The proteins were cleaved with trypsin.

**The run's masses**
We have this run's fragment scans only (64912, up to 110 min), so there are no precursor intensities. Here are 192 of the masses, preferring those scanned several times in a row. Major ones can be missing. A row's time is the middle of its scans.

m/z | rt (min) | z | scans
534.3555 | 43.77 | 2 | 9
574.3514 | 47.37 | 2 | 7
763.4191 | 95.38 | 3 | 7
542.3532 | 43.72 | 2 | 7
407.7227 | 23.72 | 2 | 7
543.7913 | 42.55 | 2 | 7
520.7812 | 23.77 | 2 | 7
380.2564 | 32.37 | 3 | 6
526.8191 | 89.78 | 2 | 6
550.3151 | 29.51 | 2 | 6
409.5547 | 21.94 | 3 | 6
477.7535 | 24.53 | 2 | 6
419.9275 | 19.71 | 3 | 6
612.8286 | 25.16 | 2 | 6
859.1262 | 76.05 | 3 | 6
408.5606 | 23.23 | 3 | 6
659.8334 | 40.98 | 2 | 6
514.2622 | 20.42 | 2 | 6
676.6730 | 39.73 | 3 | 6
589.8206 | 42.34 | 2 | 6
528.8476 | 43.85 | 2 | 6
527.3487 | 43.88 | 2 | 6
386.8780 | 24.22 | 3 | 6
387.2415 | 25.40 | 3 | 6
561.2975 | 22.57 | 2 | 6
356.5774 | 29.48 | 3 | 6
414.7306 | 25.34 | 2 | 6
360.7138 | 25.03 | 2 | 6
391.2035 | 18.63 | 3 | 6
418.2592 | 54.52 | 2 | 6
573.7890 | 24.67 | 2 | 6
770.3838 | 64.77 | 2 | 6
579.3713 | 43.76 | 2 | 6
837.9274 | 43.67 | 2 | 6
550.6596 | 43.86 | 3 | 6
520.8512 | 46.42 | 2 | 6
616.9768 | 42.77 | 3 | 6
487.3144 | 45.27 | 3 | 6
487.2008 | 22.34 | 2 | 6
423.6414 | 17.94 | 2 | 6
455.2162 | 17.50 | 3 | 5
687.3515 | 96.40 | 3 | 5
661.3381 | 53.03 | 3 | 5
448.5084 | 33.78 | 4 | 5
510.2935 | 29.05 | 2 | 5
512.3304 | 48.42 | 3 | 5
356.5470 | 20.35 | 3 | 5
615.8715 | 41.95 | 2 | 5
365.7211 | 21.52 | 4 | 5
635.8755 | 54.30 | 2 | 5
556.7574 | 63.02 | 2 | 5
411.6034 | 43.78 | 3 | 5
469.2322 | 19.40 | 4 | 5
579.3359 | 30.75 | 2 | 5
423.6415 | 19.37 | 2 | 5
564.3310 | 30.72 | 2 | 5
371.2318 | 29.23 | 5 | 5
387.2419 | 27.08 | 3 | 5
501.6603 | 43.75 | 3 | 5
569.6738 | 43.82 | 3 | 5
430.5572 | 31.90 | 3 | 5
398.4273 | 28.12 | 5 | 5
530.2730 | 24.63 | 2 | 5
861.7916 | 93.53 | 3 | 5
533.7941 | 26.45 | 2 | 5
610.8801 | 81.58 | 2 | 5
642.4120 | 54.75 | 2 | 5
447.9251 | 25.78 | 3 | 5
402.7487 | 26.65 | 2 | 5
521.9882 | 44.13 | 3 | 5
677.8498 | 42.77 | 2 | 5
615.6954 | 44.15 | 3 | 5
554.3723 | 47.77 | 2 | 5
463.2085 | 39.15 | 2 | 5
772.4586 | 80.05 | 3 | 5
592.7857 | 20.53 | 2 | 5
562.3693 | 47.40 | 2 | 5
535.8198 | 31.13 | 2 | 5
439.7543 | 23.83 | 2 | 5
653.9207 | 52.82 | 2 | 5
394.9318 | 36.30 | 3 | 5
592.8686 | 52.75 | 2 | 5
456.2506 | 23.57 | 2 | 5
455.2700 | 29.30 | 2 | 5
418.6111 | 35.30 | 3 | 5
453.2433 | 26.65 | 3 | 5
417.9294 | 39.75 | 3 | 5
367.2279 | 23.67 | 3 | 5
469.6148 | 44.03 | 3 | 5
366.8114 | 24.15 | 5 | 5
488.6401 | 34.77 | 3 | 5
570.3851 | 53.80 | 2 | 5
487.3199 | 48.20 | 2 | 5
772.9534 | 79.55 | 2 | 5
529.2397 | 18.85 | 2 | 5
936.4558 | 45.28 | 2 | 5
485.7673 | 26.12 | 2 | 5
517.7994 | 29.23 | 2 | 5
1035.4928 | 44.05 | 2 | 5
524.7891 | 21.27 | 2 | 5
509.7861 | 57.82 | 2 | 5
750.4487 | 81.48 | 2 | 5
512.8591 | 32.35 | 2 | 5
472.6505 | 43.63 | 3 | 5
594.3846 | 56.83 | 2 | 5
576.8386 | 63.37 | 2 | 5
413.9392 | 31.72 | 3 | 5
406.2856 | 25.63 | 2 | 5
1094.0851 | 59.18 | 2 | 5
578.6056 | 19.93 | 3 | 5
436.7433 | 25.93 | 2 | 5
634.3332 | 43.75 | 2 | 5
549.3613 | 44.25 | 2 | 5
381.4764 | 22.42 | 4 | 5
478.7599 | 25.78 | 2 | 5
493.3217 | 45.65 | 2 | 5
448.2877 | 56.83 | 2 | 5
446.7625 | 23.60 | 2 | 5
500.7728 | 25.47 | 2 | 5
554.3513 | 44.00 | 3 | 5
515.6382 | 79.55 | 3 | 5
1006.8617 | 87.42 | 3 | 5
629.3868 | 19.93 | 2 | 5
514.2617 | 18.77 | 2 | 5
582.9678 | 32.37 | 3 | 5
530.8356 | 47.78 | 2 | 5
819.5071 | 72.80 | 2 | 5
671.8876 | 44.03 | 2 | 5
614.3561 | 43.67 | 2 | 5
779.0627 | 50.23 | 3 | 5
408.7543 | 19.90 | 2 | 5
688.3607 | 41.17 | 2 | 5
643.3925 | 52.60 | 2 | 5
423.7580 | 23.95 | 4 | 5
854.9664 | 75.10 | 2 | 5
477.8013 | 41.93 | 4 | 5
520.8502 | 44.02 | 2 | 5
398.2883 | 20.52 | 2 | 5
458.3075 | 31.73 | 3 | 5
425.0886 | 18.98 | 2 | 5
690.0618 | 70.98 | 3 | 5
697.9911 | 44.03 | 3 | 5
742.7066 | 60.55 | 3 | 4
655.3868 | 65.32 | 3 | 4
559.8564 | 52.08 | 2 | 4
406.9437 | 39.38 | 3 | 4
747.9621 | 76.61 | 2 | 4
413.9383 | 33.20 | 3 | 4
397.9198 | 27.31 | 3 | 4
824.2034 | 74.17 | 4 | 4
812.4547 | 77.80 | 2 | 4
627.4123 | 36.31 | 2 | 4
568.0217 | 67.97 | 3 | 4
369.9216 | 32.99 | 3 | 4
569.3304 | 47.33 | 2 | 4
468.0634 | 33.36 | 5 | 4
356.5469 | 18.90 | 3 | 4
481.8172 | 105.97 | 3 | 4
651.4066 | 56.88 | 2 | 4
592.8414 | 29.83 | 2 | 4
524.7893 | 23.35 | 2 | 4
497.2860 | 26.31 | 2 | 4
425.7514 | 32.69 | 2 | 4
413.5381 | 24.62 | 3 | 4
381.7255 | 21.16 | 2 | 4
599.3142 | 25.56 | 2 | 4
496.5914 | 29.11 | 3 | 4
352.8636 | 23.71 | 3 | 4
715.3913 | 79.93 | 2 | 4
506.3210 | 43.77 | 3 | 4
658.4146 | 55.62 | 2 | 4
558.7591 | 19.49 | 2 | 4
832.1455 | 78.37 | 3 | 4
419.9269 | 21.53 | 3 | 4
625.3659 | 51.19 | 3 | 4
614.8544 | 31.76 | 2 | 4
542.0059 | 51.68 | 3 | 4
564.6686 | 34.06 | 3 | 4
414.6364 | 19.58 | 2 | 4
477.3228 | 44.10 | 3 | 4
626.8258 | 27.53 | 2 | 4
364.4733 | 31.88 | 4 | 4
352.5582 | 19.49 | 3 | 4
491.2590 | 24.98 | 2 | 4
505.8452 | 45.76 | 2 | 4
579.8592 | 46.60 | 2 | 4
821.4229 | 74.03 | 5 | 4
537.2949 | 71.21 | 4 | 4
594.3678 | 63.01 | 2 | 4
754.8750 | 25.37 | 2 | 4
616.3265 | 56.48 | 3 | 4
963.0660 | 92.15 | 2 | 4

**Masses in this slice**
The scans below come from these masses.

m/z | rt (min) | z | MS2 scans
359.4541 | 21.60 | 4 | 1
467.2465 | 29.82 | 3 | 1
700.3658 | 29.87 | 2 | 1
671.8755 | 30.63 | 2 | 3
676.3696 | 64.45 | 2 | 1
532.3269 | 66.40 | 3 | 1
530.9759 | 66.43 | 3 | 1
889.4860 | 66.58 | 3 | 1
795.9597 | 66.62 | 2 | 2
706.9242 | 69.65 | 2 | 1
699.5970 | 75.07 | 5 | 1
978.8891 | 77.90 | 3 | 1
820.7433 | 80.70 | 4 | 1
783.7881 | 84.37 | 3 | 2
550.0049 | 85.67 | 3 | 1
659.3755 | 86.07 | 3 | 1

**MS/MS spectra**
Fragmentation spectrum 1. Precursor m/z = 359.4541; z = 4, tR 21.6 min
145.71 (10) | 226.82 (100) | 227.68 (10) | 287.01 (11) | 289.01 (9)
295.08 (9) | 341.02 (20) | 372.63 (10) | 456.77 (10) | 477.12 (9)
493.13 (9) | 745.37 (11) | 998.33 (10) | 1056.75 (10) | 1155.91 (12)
Peak assignments: nothing assigned
Candidates: none found

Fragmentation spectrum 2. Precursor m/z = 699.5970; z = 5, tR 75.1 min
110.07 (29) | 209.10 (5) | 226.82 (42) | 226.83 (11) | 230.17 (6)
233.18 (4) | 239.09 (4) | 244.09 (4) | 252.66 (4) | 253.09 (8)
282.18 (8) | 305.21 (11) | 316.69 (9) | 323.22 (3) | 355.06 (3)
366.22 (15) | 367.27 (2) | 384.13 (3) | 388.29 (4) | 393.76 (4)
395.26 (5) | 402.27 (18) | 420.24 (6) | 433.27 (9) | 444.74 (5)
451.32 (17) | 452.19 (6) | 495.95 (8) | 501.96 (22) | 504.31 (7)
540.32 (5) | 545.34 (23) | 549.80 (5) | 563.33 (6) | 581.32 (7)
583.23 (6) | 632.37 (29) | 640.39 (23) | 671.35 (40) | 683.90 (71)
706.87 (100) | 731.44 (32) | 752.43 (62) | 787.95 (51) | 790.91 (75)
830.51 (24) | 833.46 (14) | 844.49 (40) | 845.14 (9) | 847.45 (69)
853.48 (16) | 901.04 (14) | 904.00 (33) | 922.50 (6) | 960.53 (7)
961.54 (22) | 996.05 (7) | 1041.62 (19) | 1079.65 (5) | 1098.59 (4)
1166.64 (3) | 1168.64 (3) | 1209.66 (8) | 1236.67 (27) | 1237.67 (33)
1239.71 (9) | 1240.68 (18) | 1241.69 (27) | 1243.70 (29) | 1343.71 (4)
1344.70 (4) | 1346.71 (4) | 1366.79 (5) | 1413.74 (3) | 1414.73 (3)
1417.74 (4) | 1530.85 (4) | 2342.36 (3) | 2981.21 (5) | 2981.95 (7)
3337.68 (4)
Peak assignments: 110.07 is Imm-H | 209.10 is int AH | 244.09 is int DQ | 253.09 is int HD | 282.18 is int PAL | 305.21 is intact tag | 384.13 is int MHD | 393.76 is y4-NH3(2+) | 395.26 is int PALI | 402.27 is y4(2+) | 433.27 is b1 | 451.32 is y1 | 452.19 is int HDQA | 501.96 is y10(3+) | 504.31 is b2 | 540.32 is y6(2+) | 549.80 is b7(2+) | 563.33 is y12(3+) | 632.37 is b3 | 640.39 is y8(2+) | 671.35 is b9(2+) | 683.90 is y9(2+) | 706.87 is b10(2+) | 731.44 is b4 | 752.43 is y10(2+) | 787.95 is y11(2+) | 790.91 is b12(2+) | 830.51 is b5 | 844.49 is y12(2+) | 845.14 is y20(3+) | 847.45 is b13(2+) | 901.04 is y13(2+) | 904.00 is b14(2+) | 960.53 is b15(2+) | 961.54 is b6 | 996.05 is b16(2+) | 1041.62 is y16(2+) | 1079.65 is y6 | 1098.59 is b7 | 1366.79 is y9
Candidates:
1) [TMTpro]-QAQVVMHDQAPALIIAHSTVFEPVRK[TMTpro], probability 99%

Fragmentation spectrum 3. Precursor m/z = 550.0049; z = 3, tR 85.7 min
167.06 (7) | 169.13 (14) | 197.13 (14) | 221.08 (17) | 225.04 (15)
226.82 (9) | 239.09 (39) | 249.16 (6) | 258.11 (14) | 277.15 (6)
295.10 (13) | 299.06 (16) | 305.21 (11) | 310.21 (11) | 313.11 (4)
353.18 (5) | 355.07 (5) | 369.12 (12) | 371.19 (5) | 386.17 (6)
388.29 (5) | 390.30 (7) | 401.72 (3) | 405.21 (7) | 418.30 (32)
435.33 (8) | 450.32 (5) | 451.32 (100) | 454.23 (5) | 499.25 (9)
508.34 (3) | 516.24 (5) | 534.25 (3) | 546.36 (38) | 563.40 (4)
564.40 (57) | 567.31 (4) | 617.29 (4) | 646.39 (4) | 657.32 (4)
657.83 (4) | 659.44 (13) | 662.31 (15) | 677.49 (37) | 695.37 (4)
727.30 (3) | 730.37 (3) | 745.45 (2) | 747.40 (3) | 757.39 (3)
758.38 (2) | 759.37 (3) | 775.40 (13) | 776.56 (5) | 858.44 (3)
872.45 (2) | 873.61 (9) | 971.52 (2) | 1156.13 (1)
Peak assignments: 169.13 is int PV-CO | 197.13 is int PV | 249.16 is int IY-CO | 258.11 is b3 | 277.15 is int IY | 305.21 is intact tag | 310.21 is int IPV | 353.18 is int EQI-H2O | 371.19 is int EQI | 386.17 is b4 | 405.21 is int QIY | 451.32 is y1 | 499.25 is b5 | 564.40 is y2 | 662.31 is b6 | 677.49 is y3 | 747.40 is a7 | 757.39 is b7-H2O | 758.38 is b7-NH3 | 775.40 is b7 | 776.56 is y4 | 872.45 is b8 | 873.61 is y5 | 971.52 is b9
Candidates:
1) GAEQIYIPVLIK[TMTpro], probability 99%

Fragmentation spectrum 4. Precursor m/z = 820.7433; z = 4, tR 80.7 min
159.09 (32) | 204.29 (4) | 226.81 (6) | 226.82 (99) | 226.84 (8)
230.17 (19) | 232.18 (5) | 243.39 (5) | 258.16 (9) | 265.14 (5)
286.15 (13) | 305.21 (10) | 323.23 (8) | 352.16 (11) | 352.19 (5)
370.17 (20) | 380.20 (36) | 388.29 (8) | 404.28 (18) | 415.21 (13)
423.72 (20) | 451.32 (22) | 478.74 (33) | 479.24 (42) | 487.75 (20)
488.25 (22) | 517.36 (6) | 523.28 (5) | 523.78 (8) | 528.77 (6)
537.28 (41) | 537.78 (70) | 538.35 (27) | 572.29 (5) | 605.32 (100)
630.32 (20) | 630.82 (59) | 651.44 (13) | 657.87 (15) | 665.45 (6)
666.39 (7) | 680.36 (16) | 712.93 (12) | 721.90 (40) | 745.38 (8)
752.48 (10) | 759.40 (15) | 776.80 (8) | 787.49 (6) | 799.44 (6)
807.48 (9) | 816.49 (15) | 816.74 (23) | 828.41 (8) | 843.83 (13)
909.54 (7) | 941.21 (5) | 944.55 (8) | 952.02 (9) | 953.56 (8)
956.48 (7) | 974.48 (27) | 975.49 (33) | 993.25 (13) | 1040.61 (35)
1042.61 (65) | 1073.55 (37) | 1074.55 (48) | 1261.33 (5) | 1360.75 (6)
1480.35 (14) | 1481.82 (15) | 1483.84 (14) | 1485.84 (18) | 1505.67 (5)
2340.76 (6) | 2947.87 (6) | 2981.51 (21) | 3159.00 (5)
Peak assignments: 305.21 is intact tag | 404.28 is b1 | 451.32 is y1 | 517.36 is b2 | 538.35 is y2 | 651.44 is y3 | 712.93 is b8(2+) | 752.48 is y4 | 807.48 is y9(2+) | 816.49 is precursor-NH3(4+) | 816.74 is precursor-NH3(4+) iso1 | 953.56 is y6
Candidates:
1) [TMTpro]-VLSTSEAK[TMTpro]LEK[TMTpro]EVNSTISK[TMTpro], probability 90%

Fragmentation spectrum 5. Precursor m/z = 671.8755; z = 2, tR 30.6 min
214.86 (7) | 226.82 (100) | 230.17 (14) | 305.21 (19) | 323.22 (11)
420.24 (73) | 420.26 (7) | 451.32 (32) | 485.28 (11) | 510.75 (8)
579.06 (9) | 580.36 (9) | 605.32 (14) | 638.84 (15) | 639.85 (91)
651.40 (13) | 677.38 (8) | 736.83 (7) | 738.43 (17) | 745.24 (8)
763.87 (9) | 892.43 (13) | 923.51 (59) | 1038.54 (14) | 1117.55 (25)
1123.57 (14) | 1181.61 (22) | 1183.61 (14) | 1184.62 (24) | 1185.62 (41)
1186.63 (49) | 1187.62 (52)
Peak assignments: 305.21 is intact tag | 420.24 is b1 | 451.32 is y1 | 580.36 is y2 | 605.32 is b3 | 651.40 is y3 | 738.43 is y4 | 892.43 is b6 | 923.51 is y6
Candidates:
1) [TMTpro]-N[Deamidated]GQSAEK[TMTpro], probability 99%

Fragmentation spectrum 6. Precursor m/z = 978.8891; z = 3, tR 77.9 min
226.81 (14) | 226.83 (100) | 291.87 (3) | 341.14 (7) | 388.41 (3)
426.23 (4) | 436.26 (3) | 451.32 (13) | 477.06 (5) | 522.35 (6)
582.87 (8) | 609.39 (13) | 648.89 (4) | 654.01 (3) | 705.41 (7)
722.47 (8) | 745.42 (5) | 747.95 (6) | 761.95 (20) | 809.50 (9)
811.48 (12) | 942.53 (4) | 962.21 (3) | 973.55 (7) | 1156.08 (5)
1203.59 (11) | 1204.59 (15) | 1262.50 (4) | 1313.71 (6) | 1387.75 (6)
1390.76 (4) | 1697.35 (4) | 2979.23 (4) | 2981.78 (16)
Peak assignments: 451.32 is y1 | 522.35 is y2 | 582.87 is b5(2+) | 609.39 is y3 | 705.41 is b8(2+) | 722.47 is y4 | 761.95 is b9(2+) | 809.50 is y5 | 811.48 is b10(2+) | 942.53 is b12(2+) | 1313.71 is y9
Candidates:
1) [TMTpro]-GK[TMTpro]QLEMGGLVFDNQSLSAK[TMTpro], probability 99%

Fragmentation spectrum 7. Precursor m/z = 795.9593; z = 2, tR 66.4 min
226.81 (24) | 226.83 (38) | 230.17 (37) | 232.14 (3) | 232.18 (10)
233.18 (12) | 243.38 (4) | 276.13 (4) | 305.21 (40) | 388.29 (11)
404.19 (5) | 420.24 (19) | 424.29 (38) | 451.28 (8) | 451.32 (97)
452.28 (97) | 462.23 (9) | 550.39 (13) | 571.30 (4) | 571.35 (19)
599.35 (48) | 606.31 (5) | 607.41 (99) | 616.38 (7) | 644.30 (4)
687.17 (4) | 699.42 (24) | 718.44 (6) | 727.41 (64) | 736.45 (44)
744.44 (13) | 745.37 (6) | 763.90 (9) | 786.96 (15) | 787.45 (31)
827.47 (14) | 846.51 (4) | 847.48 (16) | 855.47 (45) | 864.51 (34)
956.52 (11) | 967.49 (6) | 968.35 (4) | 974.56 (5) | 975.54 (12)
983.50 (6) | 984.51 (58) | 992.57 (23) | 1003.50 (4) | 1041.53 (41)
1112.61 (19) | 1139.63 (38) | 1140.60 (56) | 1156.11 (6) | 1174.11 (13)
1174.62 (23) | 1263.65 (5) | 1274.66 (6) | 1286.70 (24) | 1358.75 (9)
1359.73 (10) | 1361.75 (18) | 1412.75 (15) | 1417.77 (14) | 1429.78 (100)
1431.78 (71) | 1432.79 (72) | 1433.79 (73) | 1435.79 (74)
Peak assignments: 276.13 is int FQ | 305.21 is intact tag | 424.29 is a1 | 451.32 is y1 | 452.28 is b1 | 550.39 is y2 | 571.35 is a2 | 599.35 is b2 | 607.41 is y3 | 699.42 is a3 | 718.44 is y4-H2O | 727.41 is b3 | 736.45 is y4 | 786.96 is precursor-H2O(2+) | 787.45 is precursor-NH3(2+) | 827.47 is a4 | 846.51 is y5-H2O | 847.48 is y5-NH3 | 855.47 is b4 | 864.51 is y5 | 956.52 is a5 | 967.49 is b5-NH3 | 974.56 is y6-H2O | 975.54 is y6-NH3 | 984.51 is b5 | 992.57 is y6 | 1041.53 is b6 | 1112.61 is a7 | 1139.63 is y7 | 1140.60 is b7
Candidates:
1) [TMTpro]-FFQQEGVK[TMTpro], probability 99%

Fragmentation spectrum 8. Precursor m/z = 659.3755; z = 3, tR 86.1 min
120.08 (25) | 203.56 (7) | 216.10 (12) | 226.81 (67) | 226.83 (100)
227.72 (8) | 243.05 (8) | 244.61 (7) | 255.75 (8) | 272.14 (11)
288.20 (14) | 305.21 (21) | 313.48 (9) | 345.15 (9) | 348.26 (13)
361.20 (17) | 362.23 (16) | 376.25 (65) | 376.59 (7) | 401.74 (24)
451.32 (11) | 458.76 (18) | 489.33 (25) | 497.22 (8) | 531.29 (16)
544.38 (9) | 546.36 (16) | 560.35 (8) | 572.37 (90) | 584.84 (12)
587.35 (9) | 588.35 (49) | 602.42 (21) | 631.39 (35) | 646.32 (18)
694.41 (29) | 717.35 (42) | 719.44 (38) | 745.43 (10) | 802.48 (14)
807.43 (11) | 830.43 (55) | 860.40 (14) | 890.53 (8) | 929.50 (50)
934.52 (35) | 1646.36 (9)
Peak assignments: 120.08 is Imm-F | 272.14 is y2-NH3 | 305.21 is intact tag | 362.23 is b1 | 531.29 is y4 | 544.38 is a3 | 572.37 is b3 | 646.32 is y5 | 717.35 is y6 | 719.44 is b4 | 802.48 is b5-H2O | 830.43 is y7 | 929.50 is y8 | 934.52 is b6
Candidates:
1) [TMTpro]-GPIFTNIVLADEINR, probability 99%

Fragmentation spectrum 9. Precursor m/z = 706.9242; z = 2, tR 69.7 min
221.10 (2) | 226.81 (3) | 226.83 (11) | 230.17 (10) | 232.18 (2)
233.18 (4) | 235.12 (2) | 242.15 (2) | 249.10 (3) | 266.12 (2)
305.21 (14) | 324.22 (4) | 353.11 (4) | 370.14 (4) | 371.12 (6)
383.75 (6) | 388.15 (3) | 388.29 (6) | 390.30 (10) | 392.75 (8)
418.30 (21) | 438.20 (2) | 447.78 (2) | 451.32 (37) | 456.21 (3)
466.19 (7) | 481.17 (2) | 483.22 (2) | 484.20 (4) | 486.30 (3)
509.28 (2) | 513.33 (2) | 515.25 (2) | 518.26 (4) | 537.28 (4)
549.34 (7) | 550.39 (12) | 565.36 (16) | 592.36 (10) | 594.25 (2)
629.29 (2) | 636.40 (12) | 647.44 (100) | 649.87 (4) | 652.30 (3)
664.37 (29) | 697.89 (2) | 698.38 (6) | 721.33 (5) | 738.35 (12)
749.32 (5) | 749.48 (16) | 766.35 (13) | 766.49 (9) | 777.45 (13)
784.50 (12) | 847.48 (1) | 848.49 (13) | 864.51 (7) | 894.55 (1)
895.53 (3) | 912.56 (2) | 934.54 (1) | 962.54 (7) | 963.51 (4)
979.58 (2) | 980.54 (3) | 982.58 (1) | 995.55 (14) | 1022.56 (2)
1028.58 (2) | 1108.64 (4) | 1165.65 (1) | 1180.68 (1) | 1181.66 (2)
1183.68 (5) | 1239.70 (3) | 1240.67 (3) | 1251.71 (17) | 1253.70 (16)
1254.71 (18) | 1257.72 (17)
Peak assignments: 305.21 is intact tag | 390.30 is a1 | 418.30 is b1 | 451.32 is y1 | 549.34 is b2 | 565.36 is y2 | 636.40 is y3 | 664.37 is b3 | 749.48 is y4 | 777.45 is b4 | 847.48 is y5-NH3 | 848.49 is b5 | 864.51 is y5 | 995.55 is y6
Candidates:
1) [TMTpro]-IMDLANK[TMTpro], probability 99%

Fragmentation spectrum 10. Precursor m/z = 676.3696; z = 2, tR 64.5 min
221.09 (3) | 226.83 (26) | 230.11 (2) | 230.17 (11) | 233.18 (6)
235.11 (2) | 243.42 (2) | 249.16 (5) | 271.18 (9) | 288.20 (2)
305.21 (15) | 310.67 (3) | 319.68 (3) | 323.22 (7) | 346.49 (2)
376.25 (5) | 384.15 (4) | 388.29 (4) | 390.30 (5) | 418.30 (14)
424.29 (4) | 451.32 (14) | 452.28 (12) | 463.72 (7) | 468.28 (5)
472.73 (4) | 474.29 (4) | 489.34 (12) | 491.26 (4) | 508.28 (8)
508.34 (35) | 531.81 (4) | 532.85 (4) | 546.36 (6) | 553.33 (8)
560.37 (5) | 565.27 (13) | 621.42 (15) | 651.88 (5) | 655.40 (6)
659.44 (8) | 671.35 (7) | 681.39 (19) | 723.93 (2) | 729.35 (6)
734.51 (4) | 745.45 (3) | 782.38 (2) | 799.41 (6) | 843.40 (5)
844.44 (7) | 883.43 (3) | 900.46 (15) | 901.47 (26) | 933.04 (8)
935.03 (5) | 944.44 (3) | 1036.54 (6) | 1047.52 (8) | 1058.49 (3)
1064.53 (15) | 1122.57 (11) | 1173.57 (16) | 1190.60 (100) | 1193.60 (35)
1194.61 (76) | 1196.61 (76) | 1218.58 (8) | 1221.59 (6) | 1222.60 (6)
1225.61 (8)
Peak assignments: 271.18 is y2-NH3 | 288.20 is y2 | 305.21 is intact tag | 424.29 is a1 | 452.28 is b1 | 491.26 is y4-NH3 | 508.28 is y4 | 553.33 is b2 | 671.35 is y5 | 681.39 is b3 | 782.38 is y6-NH3 | 799.41 is y6 | 844.44 is b4 | 883.43 is y7-NH3 | 900.46 is y7 | 901.47 is b5 | 1036.54 is a6 | 1064.53 is b6
Candidates:
1) [TMTpro]-FTQYGYLR, probability 99%

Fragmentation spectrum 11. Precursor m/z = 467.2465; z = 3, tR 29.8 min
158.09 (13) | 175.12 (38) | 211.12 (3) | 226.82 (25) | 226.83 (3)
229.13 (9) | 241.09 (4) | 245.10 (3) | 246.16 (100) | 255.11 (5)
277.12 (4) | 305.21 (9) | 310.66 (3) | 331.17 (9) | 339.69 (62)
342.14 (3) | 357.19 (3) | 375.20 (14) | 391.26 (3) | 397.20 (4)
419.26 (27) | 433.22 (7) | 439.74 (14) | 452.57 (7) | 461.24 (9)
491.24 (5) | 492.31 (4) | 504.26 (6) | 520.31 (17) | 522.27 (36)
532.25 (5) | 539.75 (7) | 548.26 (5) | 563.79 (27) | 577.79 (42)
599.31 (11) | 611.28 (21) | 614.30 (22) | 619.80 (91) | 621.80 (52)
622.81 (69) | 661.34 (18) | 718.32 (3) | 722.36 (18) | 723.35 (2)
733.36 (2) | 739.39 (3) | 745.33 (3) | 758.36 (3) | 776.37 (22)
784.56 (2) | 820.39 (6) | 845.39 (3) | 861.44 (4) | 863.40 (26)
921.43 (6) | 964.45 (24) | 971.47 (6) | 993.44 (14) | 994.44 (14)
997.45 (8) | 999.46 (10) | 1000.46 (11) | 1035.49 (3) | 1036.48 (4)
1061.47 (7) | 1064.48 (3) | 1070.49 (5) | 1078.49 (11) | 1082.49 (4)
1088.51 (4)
Peak assignments: 158.09 is y1-NH3 | 175.12 is y1 | 229.13 is y2-NH3 | 246.16 is y2 | 277.12 is int FE | 305.21 is intact tag | 331.17 is y5-NH3(2+) | 339.69 is y5(2+) | 357.19 is y3-H2O | 375.20 is y3 | 391.26 is a1 | 397.20 is y6(2+) | 419.26 is b1 | 433.22 is int RFE | 439.74 is b5(2+) | 461.24 is precursor-H2O(3+) | 491.24 is y8(2+) | 492.31 is a2 | 504.26 is y4-H2O | 520.31 is b2 | 522.27 is y4 | 577.79 is b7(2+) | 661.34 is y5-NH3 | 722.36 is b4 | 776.37 is y6-NH3 | 861.44 is b5-NH3 | 863.40 is y7-NH3 | 964.45 is y8-NH3
Candidates:
1) [TMTpro]-NTSDRFEAR, probability 99%

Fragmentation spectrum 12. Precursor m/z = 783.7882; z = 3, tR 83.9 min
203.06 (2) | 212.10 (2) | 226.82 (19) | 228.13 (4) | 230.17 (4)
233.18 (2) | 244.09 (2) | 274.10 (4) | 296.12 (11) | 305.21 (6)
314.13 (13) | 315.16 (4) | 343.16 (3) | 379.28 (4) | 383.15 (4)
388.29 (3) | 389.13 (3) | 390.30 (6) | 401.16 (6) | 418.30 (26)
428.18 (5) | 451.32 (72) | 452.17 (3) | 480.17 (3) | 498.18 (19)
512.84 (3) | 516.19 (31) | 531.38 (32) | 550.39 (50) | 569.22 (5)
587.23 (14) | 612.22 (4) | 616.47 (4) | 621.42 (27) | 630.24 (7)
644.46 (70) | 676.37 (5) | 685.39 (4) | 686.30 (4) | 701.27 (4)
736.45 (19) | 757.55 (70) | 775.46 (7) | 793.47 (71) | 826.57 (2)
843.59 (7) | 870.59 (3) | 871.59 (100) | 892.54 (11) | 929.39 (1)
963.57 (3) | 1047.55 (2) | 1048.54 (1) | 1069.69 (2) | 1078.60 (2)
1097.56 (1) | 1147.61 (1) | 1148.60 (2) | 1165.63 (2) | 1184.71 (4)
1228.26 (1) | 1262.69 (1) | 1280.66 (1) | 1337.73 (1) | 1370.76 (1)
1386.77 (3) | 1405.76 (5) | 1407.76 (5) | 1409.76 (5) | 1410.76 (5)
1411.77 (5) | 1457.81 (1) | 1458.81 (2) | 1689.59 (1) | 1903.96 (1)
Peak assignments: 203.06 is int DS | 212.10 is int NP | 228.13 is int IN | 244.09 is int GN[Deamidated]A | 274.10 is int SDA | 296.12 is int PTD-H2O | 305.21 is intact tag | 314.13 is int PTD | 343.16 is int DAVG | 389.13 is int DSDA | 390.30 is a1 | 401.16 is int PTDS | 418.30 is b1 | 428.18 is int NPTD | 451.32 is y1 | 516.19 is int PTDSD | 531.38 is b2 | 550.39 is y2 | 587.23 is int PTDSDA | 616.47 is a3 | 621.42 is y3 | 644.46 is b3 | 736.45 is y4 | 757.55 is b4 | 793.47 is y5 | 843.59 is a5 | 871.59 is b5 | 892.54 is y6 | 963.57 is y7 | 1069.69 is b7 | 1078.60 is y8 | 1148.60 is y9-NH3 | 1165.63 is y9 | 1184.71 is b8 | 1280.66 is y10 | 1386.77 is b10 | 1457.81 is b11 | 1458.81 is b11 iso1
Candidates:
1) [TMTpro]-ILLINPTDSDAVGN[Deamidated]AVK[TMTpro], probability 99%

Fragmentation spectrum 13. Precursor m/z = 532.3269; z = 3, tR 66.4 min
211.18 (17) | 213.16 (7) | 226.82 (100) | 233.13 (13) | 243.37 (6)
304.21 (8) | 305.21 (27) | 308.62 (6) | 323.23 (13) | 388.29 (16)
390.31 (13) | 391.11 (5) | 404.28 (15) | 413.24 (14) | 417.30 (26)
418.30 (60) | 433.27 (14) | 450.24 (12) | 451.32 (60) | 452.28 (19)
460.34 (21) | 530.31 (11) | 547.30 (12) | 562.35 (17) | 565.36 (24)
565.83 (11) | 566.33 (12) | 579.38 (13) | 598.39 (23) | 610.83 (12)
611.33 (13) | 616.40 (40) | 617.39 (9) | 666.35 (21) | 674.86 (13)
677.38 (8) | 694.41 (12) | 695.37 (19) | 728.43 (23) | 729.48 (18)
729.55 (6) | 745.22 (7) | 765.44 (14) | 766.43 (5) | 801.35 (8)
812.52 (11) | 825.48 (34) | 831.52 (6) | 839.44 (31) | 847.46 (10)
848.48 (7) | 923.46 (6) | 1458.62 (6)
Peak assignments: 305.21 is intact tag | 390.31 is a1 | 413.24 is int PTLT | 418.30 is b1 | 451.32 is y1 | 562.35 is y2-NH3 | 579.38 is y2 | 598.39 is b3-H2O | 616.40 is b3 | 677.38 is y3-NH3 | 694.41 is y3 | 729.48 is b4 | 765.44 is y4 | 812.52 is b5-H2O | 848.48 is y5-H2O
Candidates:
1) [TMTpro]-LPTLTADQK[TMTpro], probability 99%

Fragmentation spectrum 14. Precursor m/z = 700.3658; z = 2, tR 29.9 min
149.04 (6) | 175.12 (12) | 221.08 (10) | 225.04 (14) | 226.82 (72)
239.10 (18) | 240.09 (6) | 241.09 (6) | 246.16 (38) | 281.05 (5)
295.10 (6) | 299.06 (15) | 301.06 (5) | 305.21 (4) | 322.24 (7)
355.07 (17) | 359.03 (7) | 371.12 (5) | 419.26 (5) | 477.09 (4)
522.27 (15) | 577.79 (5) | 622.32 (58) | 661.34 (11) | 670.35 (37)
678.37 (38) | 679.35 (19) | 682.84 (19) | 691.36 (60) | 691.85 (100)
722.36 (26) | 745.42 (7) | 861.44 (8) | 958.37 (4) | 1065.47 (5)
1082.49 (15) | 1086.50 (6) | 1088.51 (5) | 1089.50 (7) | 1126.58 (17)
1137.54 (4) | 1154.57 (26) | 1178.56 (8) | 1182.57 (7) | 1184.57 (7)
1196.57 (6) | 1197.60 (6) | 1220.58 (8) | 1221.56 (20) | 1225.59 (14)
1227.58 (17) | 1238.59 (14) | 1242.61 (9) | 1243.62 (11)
The same neutral mass as scan 11, at another charge and at about the same time. Shared peaks include that scan's b1, b4, b7(2+), y1, y2 and y4.
Peak assignments: 175.12 is y1 | 246.16 is y2 | 305.21 is intact tag | 419.26 is b1 | 522.27 is y4 | 577.79 is b7(2+) | 661.34 is y5-NH3 | 678.37 is y5 | 691.36 is precursor-H2O(2+) | 691.85 is precursor-NH3(2+) | 722.36 is b4 | 861.44 is b5-NH3 | 1126.58 is a7 | 1137.54 is b7-NH3 | 1154.57 is b7
Candidates:
1) [TMTpro]-NTSDRFEAR, probability 95%

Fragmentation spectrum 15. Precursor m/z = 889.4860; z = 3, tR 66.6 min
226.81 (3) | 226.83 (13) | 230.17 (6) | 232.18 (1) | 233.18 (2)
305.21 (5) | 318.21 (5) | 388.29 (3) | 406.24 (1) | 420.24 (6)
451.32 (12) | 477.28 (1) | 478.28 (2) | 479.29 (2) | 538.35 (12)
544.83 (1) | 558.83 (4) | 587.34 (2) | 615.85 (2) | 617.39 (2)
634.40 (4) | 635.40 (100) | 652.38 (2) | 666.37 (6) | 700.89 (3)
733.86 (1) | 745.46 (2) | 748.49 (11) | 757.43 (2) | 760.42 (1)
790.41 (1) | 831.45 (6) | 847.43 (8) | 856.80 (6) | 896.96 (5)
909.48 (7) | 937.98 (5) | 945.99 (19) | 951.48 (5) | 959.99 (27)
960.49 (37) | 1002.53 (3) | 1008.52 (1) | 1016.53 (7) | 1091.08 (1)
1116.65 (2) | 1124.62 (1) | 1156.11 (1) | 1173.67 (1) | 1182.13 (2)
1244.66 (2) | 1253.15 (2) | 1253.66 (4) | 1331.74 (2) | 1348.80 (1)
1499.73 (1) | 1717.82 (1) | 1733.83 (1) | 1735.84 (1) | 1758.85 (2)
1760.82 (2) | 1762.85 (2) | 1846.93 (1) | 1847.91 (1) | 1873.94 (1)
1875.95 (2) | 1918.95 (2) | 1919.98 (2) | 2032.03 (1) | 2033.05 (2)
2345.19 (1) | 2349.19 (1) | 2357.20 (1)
Peak assignments: nothing assigned
Candidates: unassigned

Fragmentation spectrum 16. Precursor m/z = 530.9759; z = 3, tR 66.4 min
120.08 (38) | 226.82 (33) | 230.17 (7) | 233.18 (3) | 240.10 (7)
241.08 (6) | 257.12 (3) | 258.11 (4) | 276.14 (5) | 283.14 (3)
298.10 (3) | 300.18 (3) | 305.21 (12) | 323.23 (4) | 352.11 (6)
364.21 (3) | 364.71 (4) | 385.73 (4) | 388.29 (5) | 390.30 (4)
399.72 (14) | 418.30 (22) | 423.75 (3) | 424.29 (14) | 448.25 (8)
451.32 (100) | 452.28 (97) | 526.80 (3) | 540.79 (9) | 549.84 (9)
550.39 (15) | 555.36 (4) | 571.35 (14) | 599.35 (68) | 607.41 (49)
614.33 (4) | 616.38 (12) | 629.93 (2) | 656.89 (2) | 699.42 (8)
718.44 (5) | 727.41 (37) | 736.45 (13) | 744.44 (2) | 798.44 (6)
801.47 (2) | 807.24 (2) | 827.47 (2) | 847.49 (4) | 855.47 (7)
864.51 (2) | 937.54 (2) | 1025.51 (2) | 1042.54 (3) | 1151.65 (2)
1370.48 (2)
The same neutral mass as scan 7, at another charge and at about the same time. Shared peaks include that scan's b2, b3, b4, y1, y2, y3, y4 and y5.
Peak assignments: 120.08 is Imm-F | 240.10 is int QE-H2O | 257.12 is int QQ | 258.11 is int QE | 276.14 is int FQ | 305.21 is intact tag | 423.75 is y5-H2O(2+) | 424.29 is a1 | 451.32 is y1 | 452.28 is b1 | 550.39 is y2 | 571.35 is a2 | 599.35 is b2 | 607.41 is y3 | 699.42 is a3 | 718.44 is y4-H2O | 727.41 is b3 | 736.45 is y4 | 847.49 is y5-NH3 | 855.47 is b4 | 864.51 is y5
Candidates:
1) [TMTpro]-FFQQEGVK[TMTpro], probability 99%

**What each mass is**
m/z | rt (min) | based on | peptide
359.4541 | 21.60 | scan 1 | unknown
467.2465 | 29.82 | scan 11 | [TMTpro]-NTSDRFEAR
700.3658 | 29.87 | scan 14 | [TMTpro]-NTSDRFEAR
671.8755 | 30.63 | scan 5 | [TMTpro]-N[Deamidated]GQSAEK[TMTpro]
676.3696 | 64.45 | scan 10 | [TMTpro]-FTQYGYLR
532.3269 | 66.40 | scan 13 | [TMTpro]-LPTLTADQK[TMTpro]
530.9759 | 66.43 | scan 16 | [TMTpro]-FFQQEGVK[TMTpro]
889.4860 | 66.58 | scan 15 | unknown
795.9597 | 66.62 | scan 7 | [TMTpro]-FFQQEGVK[TMTpro]
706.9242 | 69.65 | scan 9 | [TMTpro]-IMDLANK[TMTpro]
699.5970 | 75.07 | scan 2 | [TMTpro]-QAQVVMHDQAPALIIAHSTVFEPVRK[TMTpro]
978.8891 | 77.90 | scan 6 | [TMTpro]-GK[TMTpro]QLEMGGLVFDNQSLSAK[TMTpro]
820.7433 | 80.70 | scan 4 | [TMTpro]-VLSTSEAK[TMTpro]LEK[TMTpro]EVNSTISK[TMTpro]
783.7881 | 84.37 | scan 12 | [TMTpro]-ILLINPTDSDAVGN[Deamidated]AVK[TMTpro]
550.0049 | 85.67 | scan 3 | GAEQIYIPVLIK[TMTpro]
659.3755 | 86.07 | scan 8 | [TMTpro]-GPIFTNIVLADEINR